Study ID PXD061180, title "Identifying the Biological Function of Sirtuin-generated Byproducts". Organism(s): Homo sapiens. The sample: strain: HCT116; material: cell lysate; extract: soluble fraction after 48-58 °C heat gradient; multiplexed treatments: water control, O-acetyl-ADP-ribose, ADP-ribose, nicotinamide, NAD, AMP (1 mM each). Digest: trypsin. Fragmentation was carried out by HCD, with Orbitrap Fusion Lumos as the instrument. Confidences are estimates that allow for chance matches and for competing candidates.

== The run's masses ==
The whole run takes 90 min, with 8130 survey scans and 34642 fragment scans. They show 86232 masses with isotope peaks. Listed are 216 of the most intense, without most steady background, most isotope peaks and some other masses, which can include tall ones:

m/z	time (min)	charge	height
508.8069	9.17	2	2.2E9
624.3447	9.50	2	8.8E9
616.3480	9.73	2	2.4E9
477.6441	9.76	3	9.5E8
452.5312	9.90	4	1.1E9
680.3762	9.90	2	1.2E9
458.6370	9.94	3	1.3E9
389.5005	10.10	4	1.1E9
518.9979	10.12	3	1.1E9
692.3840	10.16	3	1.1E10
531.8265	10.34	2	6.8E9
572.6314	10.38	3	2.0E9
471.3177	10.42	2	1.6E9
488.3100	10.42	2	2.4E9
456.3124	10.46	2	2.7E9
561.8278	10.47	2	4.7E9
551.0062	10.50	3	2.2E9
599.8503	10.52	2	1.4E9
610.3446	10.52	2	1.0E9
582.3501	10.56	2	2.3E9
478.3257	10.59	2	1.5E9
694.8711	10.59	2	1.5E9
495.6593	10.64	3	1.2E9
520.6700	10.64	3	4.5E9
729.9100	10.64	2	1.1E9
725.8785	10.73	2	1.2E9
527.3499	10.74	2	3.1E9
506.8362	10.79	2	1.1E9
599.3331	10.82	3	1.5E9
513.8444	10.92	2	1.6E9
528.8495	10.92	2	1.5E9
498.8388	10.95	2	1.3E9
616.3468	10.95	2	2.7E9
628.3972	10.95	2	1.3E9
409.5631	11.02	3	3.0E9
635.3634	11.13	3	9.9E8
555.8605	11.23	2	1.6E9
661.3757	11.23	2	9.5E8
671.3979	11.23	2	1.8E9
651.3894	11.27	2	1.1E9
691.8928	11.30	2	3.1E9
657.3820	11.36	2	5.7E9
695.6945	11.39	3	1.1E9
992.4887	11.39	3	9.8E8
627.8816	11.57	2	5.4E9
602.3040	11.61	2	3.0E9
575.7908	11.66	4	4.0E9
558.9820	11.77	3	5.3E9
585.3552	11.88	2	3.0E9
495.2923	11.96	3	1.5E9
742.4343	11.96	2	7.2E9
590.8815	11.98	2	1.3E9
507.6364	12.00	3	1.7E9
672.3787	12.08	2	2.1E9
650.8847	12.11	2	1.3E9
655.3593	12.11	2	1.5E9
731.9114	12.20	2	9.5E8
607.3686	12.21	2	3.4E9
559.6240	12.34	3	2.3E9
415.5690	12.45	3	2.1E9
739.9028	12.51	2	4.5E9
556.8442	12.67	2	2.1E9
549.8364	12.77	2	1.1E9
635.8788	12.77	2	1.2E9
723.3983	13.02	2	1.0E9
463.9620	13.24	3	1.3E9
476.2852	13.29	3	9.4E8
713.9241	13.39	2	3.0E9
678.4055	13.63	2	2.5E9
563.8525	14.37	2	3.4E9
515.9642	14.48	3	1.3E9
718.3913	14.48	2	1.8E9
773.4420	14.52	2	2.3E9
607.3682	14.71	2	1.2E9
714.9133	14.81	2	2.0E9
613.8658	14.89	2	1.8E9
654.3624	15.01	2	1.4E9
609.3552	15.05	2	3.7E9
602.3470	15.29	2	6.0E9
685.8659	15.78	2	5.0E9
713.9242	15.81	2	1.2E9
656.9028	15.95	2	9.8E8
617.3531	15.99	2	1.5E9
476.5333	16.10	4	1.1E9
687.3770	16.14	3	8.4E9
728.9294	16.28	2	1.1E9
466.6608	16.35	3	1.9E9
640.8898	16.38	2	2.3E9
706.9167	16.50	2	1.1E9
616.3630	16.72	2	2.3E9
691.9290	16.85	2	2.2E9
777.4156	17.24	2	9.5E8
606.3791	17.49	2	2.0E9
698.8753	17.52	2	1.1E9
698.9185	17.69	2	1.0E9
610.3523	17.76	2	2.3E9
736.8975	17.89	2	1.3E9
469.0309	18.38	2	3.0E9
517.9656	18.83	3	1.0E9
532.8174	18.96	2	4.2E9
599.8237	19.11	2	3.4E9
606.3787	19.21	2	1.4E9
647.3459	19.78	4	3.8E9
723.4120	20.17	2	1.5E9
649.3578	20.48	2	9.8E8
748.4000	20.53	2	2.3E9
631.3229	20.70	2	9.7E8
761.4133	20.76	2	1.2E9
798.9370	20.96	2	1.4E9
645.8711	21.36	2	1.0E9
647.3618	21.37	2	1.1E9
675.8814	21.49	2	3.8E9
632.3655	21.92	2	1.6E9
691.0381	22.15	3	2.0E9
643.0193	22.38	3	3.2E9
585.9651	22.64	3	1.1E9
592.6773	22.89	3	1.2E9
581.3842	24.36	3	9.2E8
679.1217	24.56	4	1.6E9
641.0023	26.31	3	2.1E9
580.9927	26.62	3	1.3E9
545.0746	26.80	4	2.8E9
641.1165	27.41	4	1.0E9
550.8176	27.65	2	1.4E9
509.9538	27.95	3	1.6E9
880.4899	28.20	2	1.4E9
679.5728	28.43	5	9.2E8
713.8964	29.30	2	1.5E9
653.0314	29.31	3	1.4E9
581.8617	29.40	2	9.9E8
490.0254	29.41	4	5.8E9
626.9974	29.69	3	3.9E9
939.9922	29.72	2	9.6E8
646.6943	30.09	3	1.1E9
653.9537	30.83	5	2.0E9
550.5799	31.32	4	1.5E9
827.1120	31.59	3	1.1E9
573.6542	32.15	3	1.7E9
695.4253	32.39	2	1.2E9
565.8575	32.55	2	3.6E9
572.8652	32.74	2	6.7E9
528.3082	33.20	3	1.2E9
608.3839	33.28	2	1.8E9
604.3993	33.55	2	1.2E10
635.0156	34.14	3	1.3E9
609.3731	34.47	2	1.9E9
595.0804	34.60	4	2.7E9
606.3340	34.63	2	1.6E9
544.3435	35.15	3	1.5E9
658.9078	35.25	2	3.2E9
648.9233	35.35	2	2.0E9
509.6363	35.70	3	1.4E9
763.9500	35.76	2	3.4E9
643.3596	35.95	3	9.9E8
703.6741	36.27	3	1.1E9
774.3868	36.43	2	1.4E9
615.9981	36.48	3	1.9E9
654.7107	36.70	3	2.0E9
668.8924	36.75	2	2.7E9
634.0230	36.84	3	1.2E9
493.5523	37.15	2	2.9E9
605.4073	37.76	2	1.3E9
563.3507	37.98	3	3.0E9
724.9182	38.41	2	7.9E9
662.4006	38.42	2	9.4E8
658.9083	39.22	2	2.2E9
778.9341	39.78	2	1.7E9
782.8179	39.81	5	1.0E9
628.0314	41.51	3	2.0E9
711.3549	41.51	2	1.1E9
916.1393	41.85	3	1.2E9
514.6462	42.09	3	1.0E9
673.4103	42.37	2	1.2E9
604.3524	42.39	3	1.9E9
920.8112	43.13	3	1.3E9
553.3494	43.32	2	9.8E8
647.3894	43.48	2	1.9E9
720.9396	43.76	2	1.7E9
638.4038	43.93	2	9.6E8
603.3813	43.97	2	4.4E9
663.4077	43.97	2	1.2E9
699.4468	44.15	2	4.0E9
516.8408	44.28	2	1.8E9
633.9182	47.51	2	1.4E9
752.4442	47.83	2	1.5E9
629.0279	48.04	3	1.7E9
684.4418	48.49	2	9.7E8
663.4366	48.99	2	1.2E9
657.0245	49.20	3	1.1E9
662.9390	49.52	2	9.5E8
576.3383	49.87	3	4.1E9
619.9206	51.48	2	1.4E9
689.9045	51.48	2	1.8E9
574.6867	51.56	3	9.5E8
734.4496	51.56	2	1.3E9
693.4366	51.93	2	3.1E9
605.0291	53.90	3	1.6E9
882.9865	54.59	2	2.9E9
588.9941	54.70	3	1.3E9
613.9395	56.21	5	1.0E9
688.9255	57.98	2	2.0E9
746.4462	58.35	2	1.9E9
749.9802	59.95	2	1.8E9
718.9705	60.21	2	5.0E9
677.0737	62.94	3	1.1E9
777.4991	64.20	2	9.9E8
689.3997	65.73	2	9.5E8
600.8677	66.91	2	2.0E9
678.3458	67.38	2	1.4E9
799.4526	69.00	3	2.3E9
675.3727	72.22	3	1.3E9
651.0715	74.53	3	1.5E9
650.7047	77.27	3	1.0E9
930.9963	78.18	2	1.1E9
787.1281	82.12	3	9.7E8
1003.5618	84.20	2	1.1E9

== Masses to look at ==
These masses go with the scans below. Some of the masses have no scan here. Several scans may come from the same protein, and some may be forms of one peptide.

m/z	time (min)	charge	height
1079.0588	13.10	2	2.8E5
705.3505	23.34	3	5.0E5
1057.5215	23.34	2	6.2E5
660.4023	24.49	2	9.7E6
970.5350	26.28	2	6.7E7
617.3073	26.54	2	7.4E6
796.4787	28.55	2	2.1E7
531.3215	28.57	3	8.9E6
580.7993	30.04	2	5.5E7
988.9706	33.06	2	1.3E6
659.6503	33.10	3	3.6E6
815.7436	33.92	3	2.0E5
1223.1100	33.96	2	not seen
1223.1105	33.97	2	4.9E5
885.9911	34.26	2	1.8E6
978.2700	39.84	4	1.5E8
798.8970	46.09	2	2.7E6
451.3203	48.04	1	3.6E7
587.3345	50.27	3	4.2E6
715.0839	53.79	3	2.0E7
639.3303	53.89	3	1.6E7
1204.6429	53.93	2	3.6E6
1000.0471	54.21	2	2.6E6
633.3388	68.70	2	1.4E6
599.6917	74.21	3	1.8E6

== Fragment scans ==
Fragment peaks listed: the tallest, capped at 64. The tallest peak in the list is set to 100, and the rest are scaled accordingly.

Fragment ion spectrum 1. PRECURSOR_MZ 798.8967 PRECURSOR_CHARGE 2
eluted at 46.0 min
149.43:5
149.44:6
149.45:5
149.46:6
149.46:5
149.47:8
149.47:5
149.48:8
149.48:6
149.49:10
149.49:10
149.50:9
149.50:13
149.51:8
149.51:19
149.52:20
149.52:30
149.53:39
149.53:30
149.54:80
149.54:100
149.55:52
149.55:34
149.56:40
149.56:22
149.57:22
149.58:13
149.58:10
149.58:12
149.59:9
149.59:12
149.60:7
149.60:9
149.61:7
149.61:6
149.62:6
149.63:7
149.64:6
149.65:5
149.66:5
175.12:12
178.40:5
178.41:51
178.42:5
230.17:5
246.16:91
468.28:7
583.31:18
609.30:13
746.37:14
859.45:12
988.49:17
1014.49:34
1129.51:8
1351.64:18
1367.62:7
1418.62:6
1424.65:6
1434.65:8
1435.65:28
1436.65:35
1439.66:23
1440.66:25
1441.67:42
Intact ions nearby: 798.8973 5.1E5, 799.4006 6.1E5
Annotated peaks: 175.12 y1+ +R; 246.16 y2+ +A; 609.30 y5+ +FTD; 1014.49 y8+ +YLE; 1129.51 y9+ +D; 468.28 b1+ +(tmtpro)-Y; 583.31 b2+ +D; 746.37 b3+ +Y; 859.45 b4+ +L; 988.49 b5+ +E; 1351.64 b8+ +FTD
Top candidate: (tmtpro)-YDYLEFTDAR
Reliability: 0.99

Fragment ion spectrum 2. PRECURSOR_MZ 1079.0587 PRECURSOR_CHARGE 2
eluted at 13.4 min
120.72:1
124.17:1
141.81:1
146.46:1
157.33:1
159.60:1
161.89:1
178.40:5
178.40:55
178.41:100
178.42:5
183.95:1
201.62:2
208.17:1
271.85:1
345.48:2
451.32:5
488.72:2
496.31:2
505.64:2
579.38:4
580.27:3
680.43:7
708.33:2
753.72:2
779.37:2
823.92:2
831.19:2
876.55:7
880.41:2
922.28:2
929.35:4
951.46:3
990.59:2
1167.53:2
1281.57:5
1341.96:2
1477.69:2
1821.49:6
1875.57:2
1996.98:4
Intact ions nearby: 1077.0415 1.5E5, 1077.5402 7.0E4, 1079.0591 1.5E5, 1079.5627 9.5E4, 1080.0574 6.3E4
Annotated peaks: 451.32 y1+ +K(tmtpro); 579.38 y2+ +Q; 680.43 y3+ +T; 876.55 y5+ +PV; 990.59 y6+ +N; 580.27 b2+ +(tmtpro)-C(cam)D; 708.33 b3+ +Q; 779.37 b4+ +A; 880.41 b5+ +T; 951.46 b6+ +A; 1167.53 b8+ +ES; 1281.57 b9+ +N; 1477.69 b11+ +PV
Top candidate: (tmtpro)-C(cam)DQATAESNPVTQK(tmtpro)
Reliability: 0.99

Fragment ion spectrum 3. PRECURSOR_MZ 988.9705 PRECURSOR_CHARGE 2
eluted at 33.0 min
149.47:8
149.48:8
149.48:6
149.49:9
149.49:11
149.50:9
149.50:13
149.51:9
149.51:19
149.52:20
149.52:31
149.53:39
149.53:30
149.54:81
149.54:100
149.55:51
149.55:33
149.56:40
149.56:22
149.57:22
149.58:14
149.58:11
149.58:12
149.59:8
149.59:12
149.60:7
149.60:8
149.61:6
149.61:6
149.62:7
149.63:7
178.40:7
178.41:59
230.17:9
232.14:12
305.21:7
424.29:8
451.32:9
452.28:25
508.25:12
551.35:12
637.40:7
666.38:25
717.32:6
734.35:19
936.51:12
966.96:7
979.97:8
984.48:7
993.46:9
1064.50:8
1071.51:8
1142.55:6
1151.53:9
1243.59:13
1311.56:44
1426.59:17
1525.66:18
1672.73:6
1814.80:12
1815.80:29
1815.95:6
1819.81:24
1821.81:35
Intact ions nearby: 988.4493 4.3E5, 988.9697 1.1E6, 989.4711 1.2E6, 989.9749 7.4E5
Annotated peaks: 232.14 y2+ +GR; 508.25 y4+ +FE; 734.35 y6+ +PE; 993.46 y9+ +SAT; 1064.50 y10+ +A; 1151.53 y11+ +S; 1311.56 y12+ +C(cam); 1426.59 y13+ +D; 1525.66 y14+ +V; 452.28 b1+ +(tmtpro)-F; 551.35 b2+ +V; 666.38 b3+ +D; 984.48 b6+ +C(cam)SA; 1071.51 b7+ +S; 1142.55 b8+ +A; 1243.59 b9+ +T; 717.32 y6-NH3+; 424.29 a1+; 979.97 prec-H2O++; 305.21 whole tag
Top candidate: (tmtpro)-FVDC(cam)SASATPEFEGR
Reliability: 0.99

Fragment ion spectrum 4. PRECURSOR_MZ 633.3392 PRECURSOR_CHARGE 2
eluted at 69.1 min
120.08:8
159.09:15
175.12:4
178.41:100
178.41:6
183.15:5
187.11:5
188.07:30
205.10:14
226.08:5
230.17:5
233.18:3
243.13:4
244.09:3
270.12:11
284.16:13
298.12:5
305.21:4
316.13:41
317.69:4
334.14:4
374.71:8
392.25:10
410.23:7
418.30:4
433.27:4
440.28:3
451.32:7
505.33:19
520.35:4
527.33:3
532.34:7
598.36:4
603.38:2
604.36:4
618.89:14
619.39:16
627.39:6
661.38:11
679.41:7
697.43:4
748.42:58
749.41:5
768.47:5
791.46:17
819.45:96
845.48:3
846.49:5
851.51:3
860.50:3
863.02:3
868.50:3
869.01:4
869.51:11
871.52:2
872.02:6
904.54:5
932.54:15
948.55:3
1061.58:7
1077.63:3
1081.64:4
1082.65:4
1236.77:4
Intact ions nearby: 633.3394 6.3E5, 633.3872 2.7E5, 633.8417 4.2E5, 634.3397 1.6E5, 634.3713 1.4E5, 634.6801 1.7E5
Annotated peaks: 205.10 y1+ +W; 334.14 y2+ +E; 392.25 b1+ +(tmtpro)-S; 505.33 b2+ +L; 748.42 b4+ +EN; 819.45 b5+ +A; 932.54 b6+ +I; 1061.58 b7+ +E; 316.13 y2-H2O+; 791.46 a5+; 904.54 a6+; 159.09 immonium W; 305.21 whole tag
Top candidate: (tmtpro)-SLENAIEW
Reliability: 0.99

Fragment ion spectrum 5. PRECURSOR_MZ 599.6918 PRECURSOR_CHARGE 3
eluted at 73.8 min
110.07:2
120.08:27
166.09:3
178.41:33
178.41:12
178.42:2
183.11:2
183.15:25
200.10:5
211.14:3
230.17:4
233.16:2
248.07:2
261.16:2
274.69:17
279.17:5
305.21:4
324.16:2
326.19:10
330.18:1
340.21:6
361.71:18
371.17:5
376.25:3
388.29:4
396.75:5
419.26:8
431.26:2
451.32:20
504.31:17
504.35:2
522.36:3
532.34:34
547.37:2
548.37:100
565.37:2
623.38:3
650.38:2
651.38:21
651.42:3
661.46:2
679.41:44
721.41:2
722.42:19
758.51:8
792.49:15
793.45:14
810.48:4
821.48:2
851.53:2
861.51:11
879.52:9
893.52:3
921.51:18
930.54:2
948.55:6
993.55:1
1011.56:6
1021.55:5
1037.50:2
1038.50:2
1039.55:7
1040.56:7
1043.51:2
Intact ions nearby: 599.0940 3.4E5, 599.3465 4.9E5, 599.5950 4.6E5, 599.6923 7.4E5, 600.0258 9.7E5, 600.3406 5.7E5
Annotated peaks: 451.32 y1+ +K(tmtpro); 548.37 y2+ +P; 274.69 y2++; 661.46 y3+ +I; 758.51 y4+ +P; 419.26 b1+ +(tmtpro)-N; 532.34 b2+ +L; 679.41 b3+ +F; 792.49 b4+ +L; 879.52 b5+ +S; 1039.55 b6+ +C(cam); 861.51 b5-H2O+; 1021.55 b6-H2O+; 504.35 a2+; 651.42 a3+; 851.53 a5+; 1011.56 a6+; 183.15 PI-CO internal; 211.14 PI internal; 233.16 LF-CO internal; 248.07 SC(cam) internal; 261.16 LF internal; 371.17 C(cam)PI internal; 120.08 immonium F; 305.21 whole tag; 1040.56 b6+ iso1
Top candidate: (tmtpro)-NLFLSC(cam)PIPK(tmtpro)
Reliability: 0.99

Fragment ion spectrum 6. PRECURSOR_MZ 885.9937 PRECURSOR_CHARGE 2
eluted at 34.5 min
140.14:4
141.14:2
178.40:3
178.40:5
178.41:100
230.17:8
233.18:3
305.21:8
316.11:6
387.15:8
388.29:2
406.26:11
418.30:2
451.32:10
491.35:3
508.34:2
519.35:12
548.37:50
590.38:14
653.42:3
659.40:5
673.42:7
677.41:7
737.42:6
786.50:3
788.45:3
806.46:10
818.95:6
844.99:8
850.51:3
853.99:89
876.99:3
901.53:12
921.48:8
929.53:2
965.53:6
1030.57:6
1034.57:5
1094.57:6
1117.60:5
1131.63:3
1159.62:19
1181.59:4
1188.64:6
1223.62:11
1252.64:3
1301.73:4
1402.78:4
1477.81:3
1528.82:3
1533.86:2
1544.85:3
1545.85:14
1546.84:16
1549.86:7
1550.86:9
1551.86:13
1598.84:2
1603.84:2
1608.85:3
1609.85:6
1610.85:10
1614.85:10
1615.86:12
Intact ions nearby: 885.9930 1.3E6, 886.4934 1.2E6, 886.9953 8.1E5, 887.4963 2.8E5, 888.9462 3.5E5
Annotated peaks: 451.32 y1+ +K(tmtpro); 548.37 y2+ +P; 677.41 y3+ +E; 806.46 y4+ +E; 921.48 y5+ +D; 1034.57 y6+ +L; 1181.59 y7+ +M(ox); 1252.64 y8+ +A; 406.26 b1+ +(tmtpro)-T; 519.35 b2+ +L; 590.38 b3+ +A; 737.42 b4+ +M(ox); 850.51 b5+ +L; 965.53 b6+ +D; 1094.57 b7+ +E; 1223.62 b8+ +E; 659.40 y3-H2O+; 788.45 y4-H2O+; 1117.60 y7-CH4SO+; 1188.64 y8-CH4SO+; 1301.73 y9-CH4SO+; 673.42 b4-CH4SO+; 786.50 b5-CH4SO+; 901.53 b6-CH4SO+; 1030.57 b7-CH4SO+; 1159.62 b8-CH4SO+; 491.35 a2+; 853.99 prec-CH4SO++; 876.99 prec-H2O++; 305.21 whole tag
Top candidate: (tmtpro)-TLAM(ox)LDEEPK(tmtpro)
Reliability: 0.99

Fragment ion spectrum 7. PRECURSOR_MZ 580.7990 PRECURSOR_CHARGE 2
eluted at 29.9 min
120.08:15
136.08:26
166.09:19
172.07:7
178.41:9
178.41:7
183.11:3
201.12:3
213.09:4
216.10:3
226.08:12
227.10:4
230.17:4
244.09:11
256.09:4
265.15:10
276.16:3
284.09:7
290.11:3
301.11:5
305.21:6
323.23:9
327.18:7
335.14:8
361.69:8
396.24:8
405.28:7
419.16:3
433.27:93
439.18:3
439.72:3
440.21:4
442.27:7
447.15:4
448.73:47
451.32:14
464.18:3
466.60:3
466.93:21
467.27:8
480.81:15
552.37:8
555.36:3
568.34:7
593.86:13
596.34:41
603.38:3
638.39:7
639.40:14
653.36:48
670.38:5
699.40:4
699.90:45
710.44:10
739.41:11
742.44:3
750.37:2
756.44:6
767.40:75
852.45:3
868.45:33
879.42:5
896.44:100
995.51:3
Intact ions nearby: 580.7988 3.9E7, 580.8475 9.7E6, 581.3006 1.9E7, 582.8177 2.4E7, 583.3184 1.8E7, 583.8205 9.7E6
Annotated peaks: 166.09 y1+ +F; 265.15 y2+ +V; 433.27 b1+ +(tmtpro)-Q; 596.34 b2+ +Y; 653.36 b3+ +G; 767.40 b4+ +N; 896.44 b5+ +E; 995.51 b6+ +V; 750.37 b4-NH3+; 879.42 b5-NH3+; 405.28 a1+; 568.34 a2+; 739.41 a4+; 868.45 a5+; 172.07 GN internal; 216.10 NE-CO internal; 226.08 NE-H2O internal; 244.09 NE internal; 301.11 GNE internal; 335.14 YGN internal; 464.18 YGNE internal; 120.08 immonium F; 136.08 immonium Y; 305.21 whole tag
Top candidate: (tmtpro)-QYGNEVF
Reliability: 0.99

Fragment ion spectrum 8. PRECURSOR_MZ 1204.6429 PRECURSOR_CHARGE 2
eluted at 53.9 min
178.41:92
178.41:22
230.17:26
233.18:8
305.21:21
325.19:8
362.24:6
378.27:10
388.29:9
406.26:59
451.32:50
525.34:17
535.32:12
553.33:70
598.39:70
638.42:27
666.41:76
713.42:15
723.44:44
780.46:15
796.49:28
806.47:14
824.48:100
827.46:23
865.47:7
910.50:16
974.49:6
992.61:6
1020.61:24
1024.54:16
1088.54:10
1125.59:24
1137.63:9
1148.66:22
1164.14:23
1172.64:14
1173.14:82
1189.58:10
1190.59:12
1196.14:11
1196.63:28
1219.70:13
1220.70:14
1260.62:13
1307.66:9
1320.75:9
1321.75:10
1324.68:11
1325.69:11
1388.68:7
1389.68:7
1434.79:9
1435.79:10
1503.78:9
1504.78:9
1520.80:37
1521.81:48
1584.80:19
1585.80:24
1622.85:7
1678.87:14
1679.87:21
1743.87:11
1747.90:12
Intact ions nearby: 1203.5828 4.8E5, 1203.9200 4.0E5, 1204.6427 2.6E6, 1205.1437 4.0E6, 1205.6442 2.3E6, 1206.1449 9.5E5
Annotated peaks: 451.32 y1+ +K(tmtpro); 598.39 y2+ +F; 713.42 y3+ +D; 827.46 y4+ +N; 974.49 y5+ +M(ox); 1088.54 y6+ +N; 1189.58 y7+ +T; 1260.62 y8+ +A; 1388.68 y9+ +Q; 1584.80 y11+ +PV; 406.26 b1+ +(tmtpro)-T; 553.33 b2+ +F; 666.41 b3+ +I; 723.44 b4+ +G; 824.48 b5+ +T; 1020.61 b7+ +PV; 1148.66 b8+ +Q; 1219.70 b9+ +A; 1320.75 b10+ +T; 1434.79 b11+ +N; 910.50 y5-CH4SO+; 1024.54 y6-CH4SO+; 1125.59 y7-CH4SO+; 1196.63 y8-CH4SO+; 1324.68 y9-CH4SO+; 1520.80 y11-CH4SO+; 1678.87 y13-CH4SO+; 535.32 b2-H2O+; 806.47 b5-H2O+; 378.27 a1+; 525.34 a2+; 638.42 a3+; 796.49 a5+; 992.61 a7+; 1172.64 prec-CH4SO++; 1196.14 prec-NH3++; 325.19 PVQ internal; 305.21 whole tag; 1190.59 y7+ iso1; 1220.70 b9+ iso1; 1321.75 b10+ iso1; 1325.69 y9-CH4SO+ iso1; 1389.68 y9+ iso1; 1435.79 b11+ iso1; 1521.81 y11-CH4SO+ iso1; 1585.80 y11+ iso1; 1679.87 y13-CH4SO+ iso1
Top candidate: (tmtpro)-TFIGTPVQATNM(ox)NDFK(tmtpro)
Reliability: 0.99

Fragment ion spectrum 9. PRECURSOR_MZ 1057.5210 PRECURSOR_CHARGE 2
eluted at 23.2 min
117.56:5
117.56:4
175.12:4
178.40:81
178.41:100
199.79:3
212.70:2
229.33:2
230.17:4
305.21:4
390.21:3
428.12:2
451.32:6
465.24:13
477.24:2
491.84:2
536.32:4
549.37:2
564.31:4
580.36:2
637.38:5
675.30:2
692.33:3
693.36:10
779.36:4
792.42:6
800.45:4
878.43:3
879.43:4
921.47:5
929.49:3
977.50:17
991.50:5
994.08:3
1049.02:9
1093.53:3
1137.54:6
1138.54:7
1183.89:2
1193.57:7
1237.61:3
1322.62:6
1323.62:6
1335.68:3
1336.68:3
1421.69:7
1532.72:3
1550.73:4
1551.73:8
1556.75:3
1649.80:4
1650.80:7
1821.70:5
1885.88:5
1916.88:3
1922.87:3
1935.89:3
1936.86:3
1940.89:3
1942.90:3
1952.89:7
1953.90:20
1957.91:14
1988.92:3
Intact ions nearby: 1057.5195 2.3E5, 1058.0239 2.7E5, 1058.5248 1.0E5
Annotated peaks: 175.12 y1+ +R; 390.21 y4+ +GSA; 477.24 y5+ +S; 692.33 y7+ +NT; 779.36 y8+ +S; 878.43 y9+ +V; 977.50 y10+ +V; 1193.57 y12+ +TD; 1322.62 y13+ +E; 1421.69 y14+ +V; 1550.73 y15+ +E; 1649.80 y16+ +V; 465.24 b1+ +(tmtpro)-C(cam); 564.31 b2+ +V; 693.36 b3+ +E; 792.42 b4+ +V; 921.47 b5+ +E; 1137.54 b7+ +TD; 1335.68 b9+ +VV; 675.30 y7-NH3+; 1532.72 y15-H2O+; 536.32 a2+; 1049.02 prec-NH3++; 305.21 whole tag; 879.43 y9+ iso1; 1138.54 b7+ iso1; 1323.62 y13+ iso1; 1336.68 b9+ iso1; 1551.73 y15+ iso1; 1650.80 y16+ iso1
Top candidate: (tmtpro)-C(cam)VEVETDVVSNTSGSAR
Reliability: 0.99

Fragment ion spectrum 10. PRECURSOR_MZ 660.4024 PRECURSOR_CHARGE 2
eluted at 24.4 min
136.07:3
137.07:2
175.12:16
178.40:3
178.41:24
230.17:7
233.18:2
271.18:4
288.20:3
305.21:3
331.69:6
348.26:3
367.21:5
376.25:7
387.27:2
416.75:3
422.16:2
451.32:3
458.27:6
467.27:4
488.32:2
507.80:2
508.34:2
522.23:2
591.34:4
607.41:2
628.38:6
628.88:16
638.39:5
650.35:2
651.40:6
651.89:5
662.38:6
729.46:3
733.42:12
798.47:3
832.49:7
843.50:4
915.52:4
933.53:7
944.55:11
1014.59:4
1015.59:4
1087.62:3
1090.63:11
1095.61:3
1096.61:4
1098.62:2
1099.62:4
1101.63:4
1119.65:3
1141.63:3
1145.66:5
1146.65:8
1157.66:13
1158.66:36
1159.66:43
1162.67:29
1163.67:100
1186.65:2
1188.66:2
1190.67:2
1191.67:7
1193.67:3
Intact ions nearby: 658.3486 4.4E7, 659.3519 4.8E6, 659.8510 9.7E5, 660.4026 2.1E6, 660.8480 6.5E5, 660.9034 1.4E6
Annotated peaks: 175.12 y1+ +R; 288.20 y2+ +L; 387.27 y3+ +V; 488.32 y4+ +T; 729.46 y7+ +AAV; 843.50 y8+ +N; 944.55 y9+ +T; 376.25 b1+ +(tmtpro)-A; 591.34 b3+ +TN; 662.38 b4+ +A; 733.42 b5+ +A; 832.49 b6+ +V; 933.53 b7+ +T; 271.18 y2-NH3+; 915.52 b7-H2O+; 1014.59 b8-H2O+; 348.26 a1+; 651.40 prec-H2O++; 651.89 prec-NH3++; 305.21 whole tag; 1015.59 b8-H2O+ iso1
Top candidate: (tmtpro)-ATNAAVTVLR
Reliability: 0.99

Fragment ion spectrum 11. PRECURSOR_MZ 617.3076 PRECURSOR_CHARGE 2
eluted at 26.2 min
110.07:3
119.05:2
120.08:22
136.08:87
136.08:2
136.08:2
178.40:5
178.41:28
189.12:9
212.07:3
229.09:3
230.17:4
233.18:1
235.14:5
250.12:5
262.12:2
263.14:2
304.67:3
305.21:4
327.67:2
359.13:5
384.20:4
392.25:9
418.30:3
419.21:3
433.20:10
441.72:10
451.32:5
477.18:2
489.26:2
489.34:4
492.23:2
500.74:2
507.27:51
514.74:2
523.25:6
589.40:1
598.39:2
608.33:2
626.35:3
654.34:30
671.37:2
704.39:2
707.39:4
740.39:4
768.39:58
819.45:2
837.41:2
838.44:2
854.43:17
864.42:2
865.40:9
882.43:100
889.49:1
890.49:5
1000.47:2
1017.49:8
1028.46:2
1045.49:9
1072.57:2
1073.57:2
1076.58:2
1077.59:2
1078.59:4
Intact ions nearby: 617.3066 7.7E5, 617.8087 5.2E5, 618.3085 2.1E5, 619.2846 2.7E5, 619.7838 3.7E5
Annotated peaks: 189.12 y2+ +VA; 392.25 b1+ +(tmtpro)-S; 507.27 b2+ +D; 654.34 b3+ +F; 768.39 b4+ +N; 882.43 b5+ +N; 1045.49 b6+ +Y; 489.26 b2-H2O+; 864.42 b5-H2O+; 865.40 b5-NH3+; 1028.46 b6-NH3+; 626.35 a3+; 740.39 a4+; 854.43 a5+; 1017.49 a6+; 229.09 NN internal; 235.14 YV-CO internal; 262.12 FN internal; 263.14 YV internal; 120.08 immonium F; 136.08 immonium Y; 305.21 whole tag
Top candidate: (tmtpro)-SDFNNYVA
Reliability: 0.99

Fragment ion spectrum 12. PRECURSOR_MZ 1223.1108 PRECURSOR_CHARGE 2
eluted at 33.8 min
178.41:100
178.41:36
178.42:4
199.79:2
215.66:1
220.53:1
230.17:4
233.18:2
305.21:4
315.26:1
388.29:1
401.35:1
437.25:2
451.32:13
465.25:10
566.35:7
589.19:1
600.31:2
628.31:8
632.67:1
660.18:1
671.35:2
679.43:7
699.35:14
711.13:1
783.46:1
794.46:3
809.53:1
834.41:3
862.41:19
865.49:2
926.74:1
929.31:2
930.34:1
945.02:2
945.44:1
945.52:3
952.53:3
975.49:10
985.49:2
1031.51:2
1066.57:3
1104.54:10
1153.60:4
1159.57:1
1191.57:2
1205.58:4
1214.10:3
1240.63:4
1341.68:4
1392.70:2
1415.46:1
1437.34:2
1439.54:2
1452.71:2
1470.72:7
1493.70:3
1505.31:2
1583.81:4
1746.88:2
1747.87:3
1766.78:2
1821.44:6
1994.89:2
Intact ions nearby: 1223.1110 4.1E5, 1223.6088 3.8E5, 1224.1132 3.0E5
Annotated peaks: 451.32 y1+ +K(tmtpro); 566.35 y2+ +D; 679.43 y3+ +I; 794.46 y4+ +D; 865.49 y5+ +A; 952.53 y6+ +S; 1066.57 y7+ +N; 1153.60 y8+ +S; 1240.63 y9+ +S; 1341.68 y10+ +T; 671.35 y10++; 1470.72 y11+ +E; 1583.81 y12+ +I; 1746.88 y13+ +Y; 465.25 b1+ +(tmtpro)-C(cam); 628.31 b2+ +Y; 699.35 b3+ +A; 862.41 b4+ +Y; 975.49 b5+ +I; 1104.54 b6+ +E; 1205.58 b7+ +T; 1493.70 b10+ +SSN; 1766.78 b13+ +SAD; 1994.89 b15+ +ID; 1452.71 y11-H2O+; 437.25 a1+; 600.31 a2+; 834.41 a4+; 1214.10 prec-H2O++; 305.21 whole tag; 1747.87 y13+ iso1
Top candidate: (tmtpro)-C(cam)YAYIETSSNSADIDK(tmtpro)
Reliability: 0.99

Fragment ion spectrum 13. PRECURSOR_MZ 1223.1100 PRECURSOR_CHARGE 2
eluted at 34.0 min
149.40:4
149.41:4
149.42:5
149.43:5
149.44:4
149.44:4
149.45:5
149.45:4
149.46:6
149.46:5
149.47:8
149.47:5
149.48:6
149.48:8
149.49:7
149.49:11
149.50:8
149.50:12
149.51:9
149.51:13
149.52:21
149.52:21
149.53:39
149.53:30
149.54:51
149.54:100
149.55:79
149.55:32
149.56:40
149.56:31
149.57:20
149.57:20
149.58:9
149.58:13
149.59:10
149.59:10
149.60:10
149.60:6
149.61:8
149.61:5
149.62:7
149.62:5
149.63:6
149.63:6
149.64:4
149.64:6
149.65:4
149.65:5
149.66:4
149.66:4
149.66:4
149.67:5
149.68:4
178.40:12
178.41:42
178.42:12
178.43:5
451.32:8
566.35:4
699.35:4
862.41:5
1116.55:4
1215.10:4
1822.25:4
Same precursor as scan 12 and at about the same time. Recurring here: that scan's b3+, b4+, y1+ and y2+.
Annotated peaks: 451.32 y1+ +K(tmtpro); 566.35 y2+ +D; 699.35 b3+ +(tmtpro)-C(cam)YA; 862.41 b4+ +Y
Top candidate: (tmtpro)-C(cam)YAYIETSSNSADIDK(tmtpro)
Reliability: 0.90

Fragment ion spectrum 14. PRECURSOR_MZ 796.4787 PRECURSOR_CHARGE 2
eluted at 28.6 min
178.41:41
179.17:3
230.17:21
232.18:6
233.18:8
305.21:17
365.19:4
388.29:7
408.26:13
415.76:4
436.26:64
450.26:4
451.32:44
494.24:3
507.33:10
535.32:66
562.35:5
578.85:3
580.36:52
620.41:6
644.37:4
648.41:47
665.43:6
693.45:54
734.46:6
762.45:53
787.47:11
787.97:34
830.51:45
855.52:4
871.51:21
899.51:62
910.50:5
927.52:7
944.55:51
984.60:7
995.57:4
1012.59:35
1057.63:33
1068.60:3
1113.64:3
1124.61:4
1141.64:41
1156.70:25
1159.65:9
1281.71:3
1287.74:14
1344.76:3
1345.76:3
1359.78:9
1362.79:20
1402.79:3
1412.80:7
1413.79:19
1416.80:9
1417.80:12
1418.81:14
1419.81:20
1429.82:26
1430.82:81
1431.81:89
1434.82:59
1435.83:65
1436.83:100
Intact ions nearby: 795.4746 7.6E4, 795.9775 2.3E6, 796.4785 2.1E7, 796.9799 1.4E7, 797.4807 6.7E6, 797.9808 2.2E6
Annotated peaks: 451.32 y1+ +K(tmtpro); 580.36 y2+ +E; 693.45 y3+ +L; 830.51 y4+ +H; 415.76 y4++; 944.55 y5+ +N; 1057.63 y6+ +I; 1156.70 y7+ +V; 578.85 y7++; 436.26 b1+ +(tmtpro)-M; 535.32 b2+ +V; 648.41 b3+ +I; 762.45 b4+ +N; 899.51 b5+ +H; 450.26 b5++; 1012.59 b6+ +L; 1141.64 b7+ +E; 562.35 y2-H2O+; 927.52 y5-NH3+; 995.57 b6-NH3+; 1124.61 b7-NH3+; 408.26 a1+; 507.33 a2+; 620.41 a3+; 734.46 a4+; 871.51 a5+; 984.60 a6+; 1113.64 a7+; 787.47 prec-H2O++; 787.97 prec-NH3++; 365.19 INH internal; 494.24 NHLE internal; 305.21 whole tag
Top candidate: (tmtpro)-MVINHLEK(tmtpro)
Reliability: 0.99

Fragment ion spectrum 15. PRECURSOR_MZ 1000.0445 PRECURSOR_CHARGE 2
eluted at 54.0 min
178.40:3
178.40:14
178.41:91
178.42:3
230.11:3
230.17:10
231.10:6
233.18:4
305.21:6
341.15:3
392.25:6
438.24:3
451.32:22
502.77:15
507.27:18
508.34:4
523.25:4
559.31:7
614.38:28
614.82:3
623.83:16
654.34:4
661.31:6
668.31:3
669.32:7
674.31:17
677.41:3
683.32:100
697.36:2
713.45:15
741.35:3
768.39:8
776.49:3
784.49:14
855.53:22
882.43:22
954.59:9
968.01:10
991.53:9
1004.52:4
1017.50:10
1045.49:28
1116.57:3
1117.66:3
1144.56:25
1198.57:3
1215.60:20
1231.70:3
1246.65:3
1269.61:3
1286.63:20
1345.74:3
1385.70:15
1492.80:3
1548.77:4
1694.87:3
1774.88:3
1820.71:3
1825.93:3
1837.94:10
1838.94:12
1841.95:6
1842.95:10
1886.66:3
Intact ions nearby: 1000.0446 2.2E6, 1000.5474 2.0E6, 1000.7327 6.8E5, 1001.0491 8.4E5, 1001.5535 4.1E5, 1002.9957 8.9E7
Compared with scan 11, the neutral mass is about 765.47 Da heavier. Shared peaks include that scan's b1+, b2+, b3+, b4+, b5+ and b6+. Moved by the same mass: scan 11's y2+ to 954.59 (y6+ here).
Annotated peaks: 451.32 y1+ +K(tmtpro); 614.38 y2+ +Y; 713.45 y3+ +V; 784.49 y4+ +A; 855.53 y5+ +A; 954.59 y6+ +V; 1117.66 y7+ +Y; 1231.70 y8+ +N; 1345.74 y9+ +N; 1492.80 y10+ +F; 392.25 b1+ +(tmtpro)-S; 507.27 b2+ +D; 654.34 b3+ +F; 768.39 b4+ +N; 882.43 b5+ +N; 1045.49 b6+ +Y; 1144.56 b7+ +V; 1215.60 b8+ +A; 1286.63 b9+ +A; 1385.70 b10+ +V; 1548.77 b11+ +Y; 1198.57 b8-NH3+; 1269.61 b9-NH3+; 1017.50 a6+; 1116.57 a7+; 991.53 prec-NH3++; 305.21 whole tag
Top candidate: (tmtpro)-SDFNNYVAAVYK(tmtpro)
Reliability: 0.99

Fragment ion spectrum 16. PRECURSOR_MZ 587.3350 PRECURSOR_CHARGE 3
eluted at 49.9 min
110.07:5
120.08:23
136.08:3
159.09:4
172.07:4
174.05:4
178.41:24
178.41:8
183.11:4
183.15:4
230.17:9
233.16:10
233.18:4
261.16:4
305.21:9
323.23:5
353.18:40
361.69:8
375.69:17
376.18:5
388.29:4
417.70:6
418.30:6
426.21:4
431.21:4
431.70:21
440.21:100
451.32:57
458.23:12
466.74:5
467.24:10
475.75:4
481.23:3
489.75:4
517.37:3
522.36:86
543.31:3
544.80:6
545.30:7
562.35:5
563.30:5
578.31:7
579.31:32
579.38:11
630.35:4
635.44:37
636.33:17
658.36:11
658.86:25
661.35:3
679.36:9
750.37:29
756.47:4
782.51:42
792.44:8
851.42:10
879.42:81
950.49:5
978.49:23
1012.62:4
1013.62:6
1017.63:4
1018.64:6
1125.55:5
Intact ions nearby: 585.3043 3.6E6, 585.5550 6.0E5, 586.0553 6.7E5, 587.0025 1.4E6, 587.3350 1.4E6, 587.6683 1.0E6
Annotated peaks: 451.32 y1+ +K(tmtpro); 522.36 y2+ +A; 635.44 y3+ +L; 782.51 y4+ +F; 579.31 b2+ +(tmtpro)-Q(-nh3)Y; 636.33 b3+ +G; 750.37 b4+ +N; 879.42 b5+ +E; 978.49 b6+ +V; 1125.55 b7+ +F; 851.42 a5+; 950.49 a6+; 172.07 GN internal; 233.16 FL-CO internal; 261.16 FL internal; 120.08 immonium F; 136.08 immonium Y; 305.21 whole tag
Top candidate: (tmtpro)-Q(-nh3)YGNEVFLAK(tmtpro)
Reliability: 0.75
Other contenders: something unlisted - 0.25

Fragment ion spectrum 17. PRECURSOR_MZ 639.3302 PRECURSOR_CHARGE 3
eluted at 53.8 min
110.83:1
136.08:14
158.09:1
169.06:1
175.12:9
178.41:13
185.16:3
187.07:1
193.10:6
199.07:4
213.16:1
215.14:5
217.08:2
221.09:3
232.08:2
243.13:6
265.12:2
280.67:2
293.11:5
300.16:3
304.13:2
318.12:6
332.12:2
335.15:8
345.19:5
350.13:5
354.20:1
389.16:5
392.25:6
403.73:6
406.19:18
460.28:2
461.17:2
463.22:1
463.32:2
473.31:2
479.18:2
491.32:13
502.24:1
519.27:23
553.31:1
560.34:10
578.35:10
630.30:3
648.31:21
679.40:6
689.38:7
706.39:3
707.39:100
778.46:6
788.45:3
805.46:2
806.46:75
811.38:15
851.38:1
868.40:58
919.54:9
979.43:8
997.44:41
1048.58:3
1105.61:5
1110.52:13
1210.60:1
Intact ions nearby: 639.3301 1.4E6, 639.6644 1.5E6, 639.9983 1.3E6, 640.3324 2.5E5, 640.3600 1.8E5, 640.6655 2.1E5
Annotated peaks: 175.12 y1+ +R; 335.15 y2+ +C(cam); 406.19 y3+ +A; 519.27 y4+ +I; 648.31 y5+ +E; 811.38 y6+ +Y; 868.40 y7+ +G; 997.44 y8+ +E; 1110.52 y9+ +I; 392.25 b1+ +(tmtpro)-S; 491.32 b2+ +V; 578.35 b3+ +S; 707.39 b4+ +E; 806.46 b5+ +V; 919.54 b6+ +I; 1048.58 b7+ +E; 1105.61 b8+ +G; 158.09 y1-NH3+; 318.12 y2-NH3+; 389.16 y3-NH3+; 502.24 y4-NH3+; 630.30 y5-H2O+; 851.38 y7-NH3+; 979.43 y8-H2O+; 473.31 b2-H2O+; 560.34 b3-H2O+; 689.38 b4-H2O+; 788.45 b5-H2O+; 463.32 a2+; 679.40 a4+; 778.46 a5+; 169.06 EG-H2O internal; 185.16 VI-CO internal; 187.07 EG internal; 193.10 GY-CO internal; 199.07 SE-H2O internal; 213.16 VI internal; 215.14 IE-CO internal; 217.08 SE internal; 221.09 GY internal; 232.08 AC(cam) internal; 243.13 IE internal; 265.12 YE-CO internal; 293.11 YE internal; 300.16 IEG internal; 332.12 EGY-H2O internal; 350.13 EGY internal; 463.22 IEGY internal; 479.18 EGYE internal; 136.08 immonium Y
Top candidate: (tmtpro)-SVSEVIEGYEIAC(cam)R
Reliability: 0.99

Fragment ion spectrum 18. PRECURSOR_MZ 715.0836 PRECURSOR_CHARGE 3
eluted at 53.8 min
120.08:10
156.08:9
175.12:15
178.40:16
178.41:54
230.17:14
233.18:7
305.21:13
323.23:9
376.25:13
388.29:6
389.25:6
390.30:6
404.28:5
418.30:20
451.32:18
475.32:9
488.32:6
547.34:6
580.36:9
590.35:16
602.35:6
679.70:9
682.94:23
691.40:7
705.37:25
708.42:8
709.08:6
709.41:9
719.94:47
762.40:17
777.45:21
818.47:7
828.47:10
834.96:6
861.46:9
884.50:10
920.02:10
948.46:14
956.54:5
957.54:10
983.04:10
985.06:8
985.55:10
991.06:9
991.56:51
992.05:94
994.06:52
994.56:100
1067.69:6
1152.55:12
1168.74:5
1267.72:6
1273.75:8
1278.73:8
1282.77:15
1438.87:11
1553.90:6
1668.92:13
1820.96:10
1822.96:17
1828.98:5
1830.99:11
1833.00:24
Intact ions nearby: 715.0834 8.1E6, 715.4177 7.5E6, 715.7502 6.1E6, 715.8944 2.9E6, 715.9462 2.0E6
Annotated peaks: 175.12 y1+ +R; 389.25 y3+ +LT; 488.32 y4+ +V; 1067.69 y6+ +FK(tmtpro); 1168.74 y7+ +T; 1282.77 y8+ +N; 1438.87 y10+ +GV; 719.94 y10++; 1553.90 y11+ +D; 777.45 y11++; 1668.92 y12+ +D; 834.96 y12++; 884.50 y13++ +V; 376.25 b1+ +(tmtpro)-A; 475.32 b2+ +V; 590.35 b3+ +D; 705.37 b4+ +D; 762.40 b5+ +G; 861.46 b6+ +V; 828.47 b10++; 709.08 prec-H2O+++; 709.41 prec-NH3+++; 120.08 immonium F; 305.21 whole tag
Top candidate: (tmtpro)-AVDDGVNTFK(tmtpro)VLTR
Reliability: 0.99

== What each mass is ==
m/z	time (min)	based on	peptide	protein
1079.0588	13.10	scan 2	(tmtpro)-C(cam)DQATAESNPVTQK(tmtpro)	ZZEF1
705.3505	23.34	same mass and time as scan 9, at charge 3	(tmtpro)-C(cam)VEVETDVVSNTSGSAR	EXOSC7
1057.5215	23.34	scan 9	(tmtpro)-C(cam)VEVETDVVSNTSGSAR	EXOSC7
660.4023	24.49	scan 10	(tmtpro)-ATNAAVTVLR	CCT8
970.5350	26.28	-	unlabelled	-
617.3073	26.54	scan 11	(tmtpro)-SDFNNYVA	PLPP2
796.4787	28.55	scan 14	(tmtpro)-MVINHLEK(tmtpro)	CCT8
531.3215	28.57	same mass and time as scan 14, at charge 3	(tmtpro)-MVINHLEK(tmtpro)	CCT8
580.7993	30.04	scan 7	(tmtpro)-QYGNEVF	CCT8
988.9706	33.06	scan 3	(tmtpro)-FVDC(cam)SASATPEFEGR	EXOSC7
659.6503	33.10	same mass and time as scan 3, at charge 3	(tmtpro)-FVDC(cam)SASATPEFEGR	EXOSC7
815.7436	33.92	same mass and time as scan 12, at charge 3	(tmtpro)-C(cam)YAYIETSSNSADIDK(tmtpro)	ZZEF1
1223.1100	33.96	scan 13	(tmtpro)-C(cam)YAYIETSSNSADIDK(tmtpro)	ZZEF1
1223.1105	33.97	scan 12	(tmtpro)-C(cam)YAYIETSSNSADIDK(tmtpro)	ZZEF1
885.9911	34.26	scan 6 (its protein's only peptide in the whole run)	(tmtpro)-TLAM(ox)LDEEPK(tmtpro)	RFC1 (rests on one peptide)
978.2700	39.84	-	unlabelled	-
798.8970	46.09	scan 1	(tmtpro)-YDYLEFTDAR	ZZEF1
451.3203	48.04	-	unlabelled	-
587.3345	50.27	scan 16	(tmtpro)-Q(-nh3)YGNEVFLAK(tmtpro) (uncertain)	CCT8, if the peptide is right
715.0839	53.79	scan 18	(tmtpro)-AVDDGVNTFK(tmtpro)VLTR	CCT8
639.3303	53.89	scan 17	(tmtpro)-SVSEVIEGYEIAC(cam)R	CCT8
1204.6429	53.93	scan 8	(tmtpro)-TFIGTPVQATNM(ox)NDFK(tmtpro)	TXNL1
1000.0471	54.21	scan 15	(tmtpro)-SDFNNYVAAVYK(tmtpro)	PLPP2
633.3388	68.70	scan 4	(tmtpro)-SLENAIEW	PPME1
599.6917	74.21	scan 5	(tmtpro)-NLFLSC(cam)PIPK(tmtpro)	PPME1

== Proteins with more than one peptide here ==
- Scans 1, 2, 12 and 13: 3 peptides of Zinc finger ZZ-type and EF-hand domain-containing protein 1 (ZZEF1, O43149). These scans cover residues 252-267, 1135-1144 and 2553-2566 of its 2961 residues.
- Scans 3 and 9: 2 peptides of Exosome complex component RRP42 (EXOSC7, Q15024). These scans cover residues 34-50 and 82-96 of its 291 residues.
- Scans 4 and 5: 2 peptides of Protein phosphatase methylesterase 1 (PPME1, Q9Y570). These scans cover residues 207-214 and 307-316 of its 386 residues.
- Scans 7, 10, 14, 17 and 18: 5 peptides of T-complex protein 1 subunit theta (CCT8, P50990). These scans cover residues 55-62, 124-137, 172-178, 391-404 and 511-520 of its 548 residues. Scan 16 may belong here too.
- Scans 11 and 15: 2 peptides of Phospholipid phosphatase 2 (PLPP2, O43688). These scans cover residues 86-97 of its 288 residues.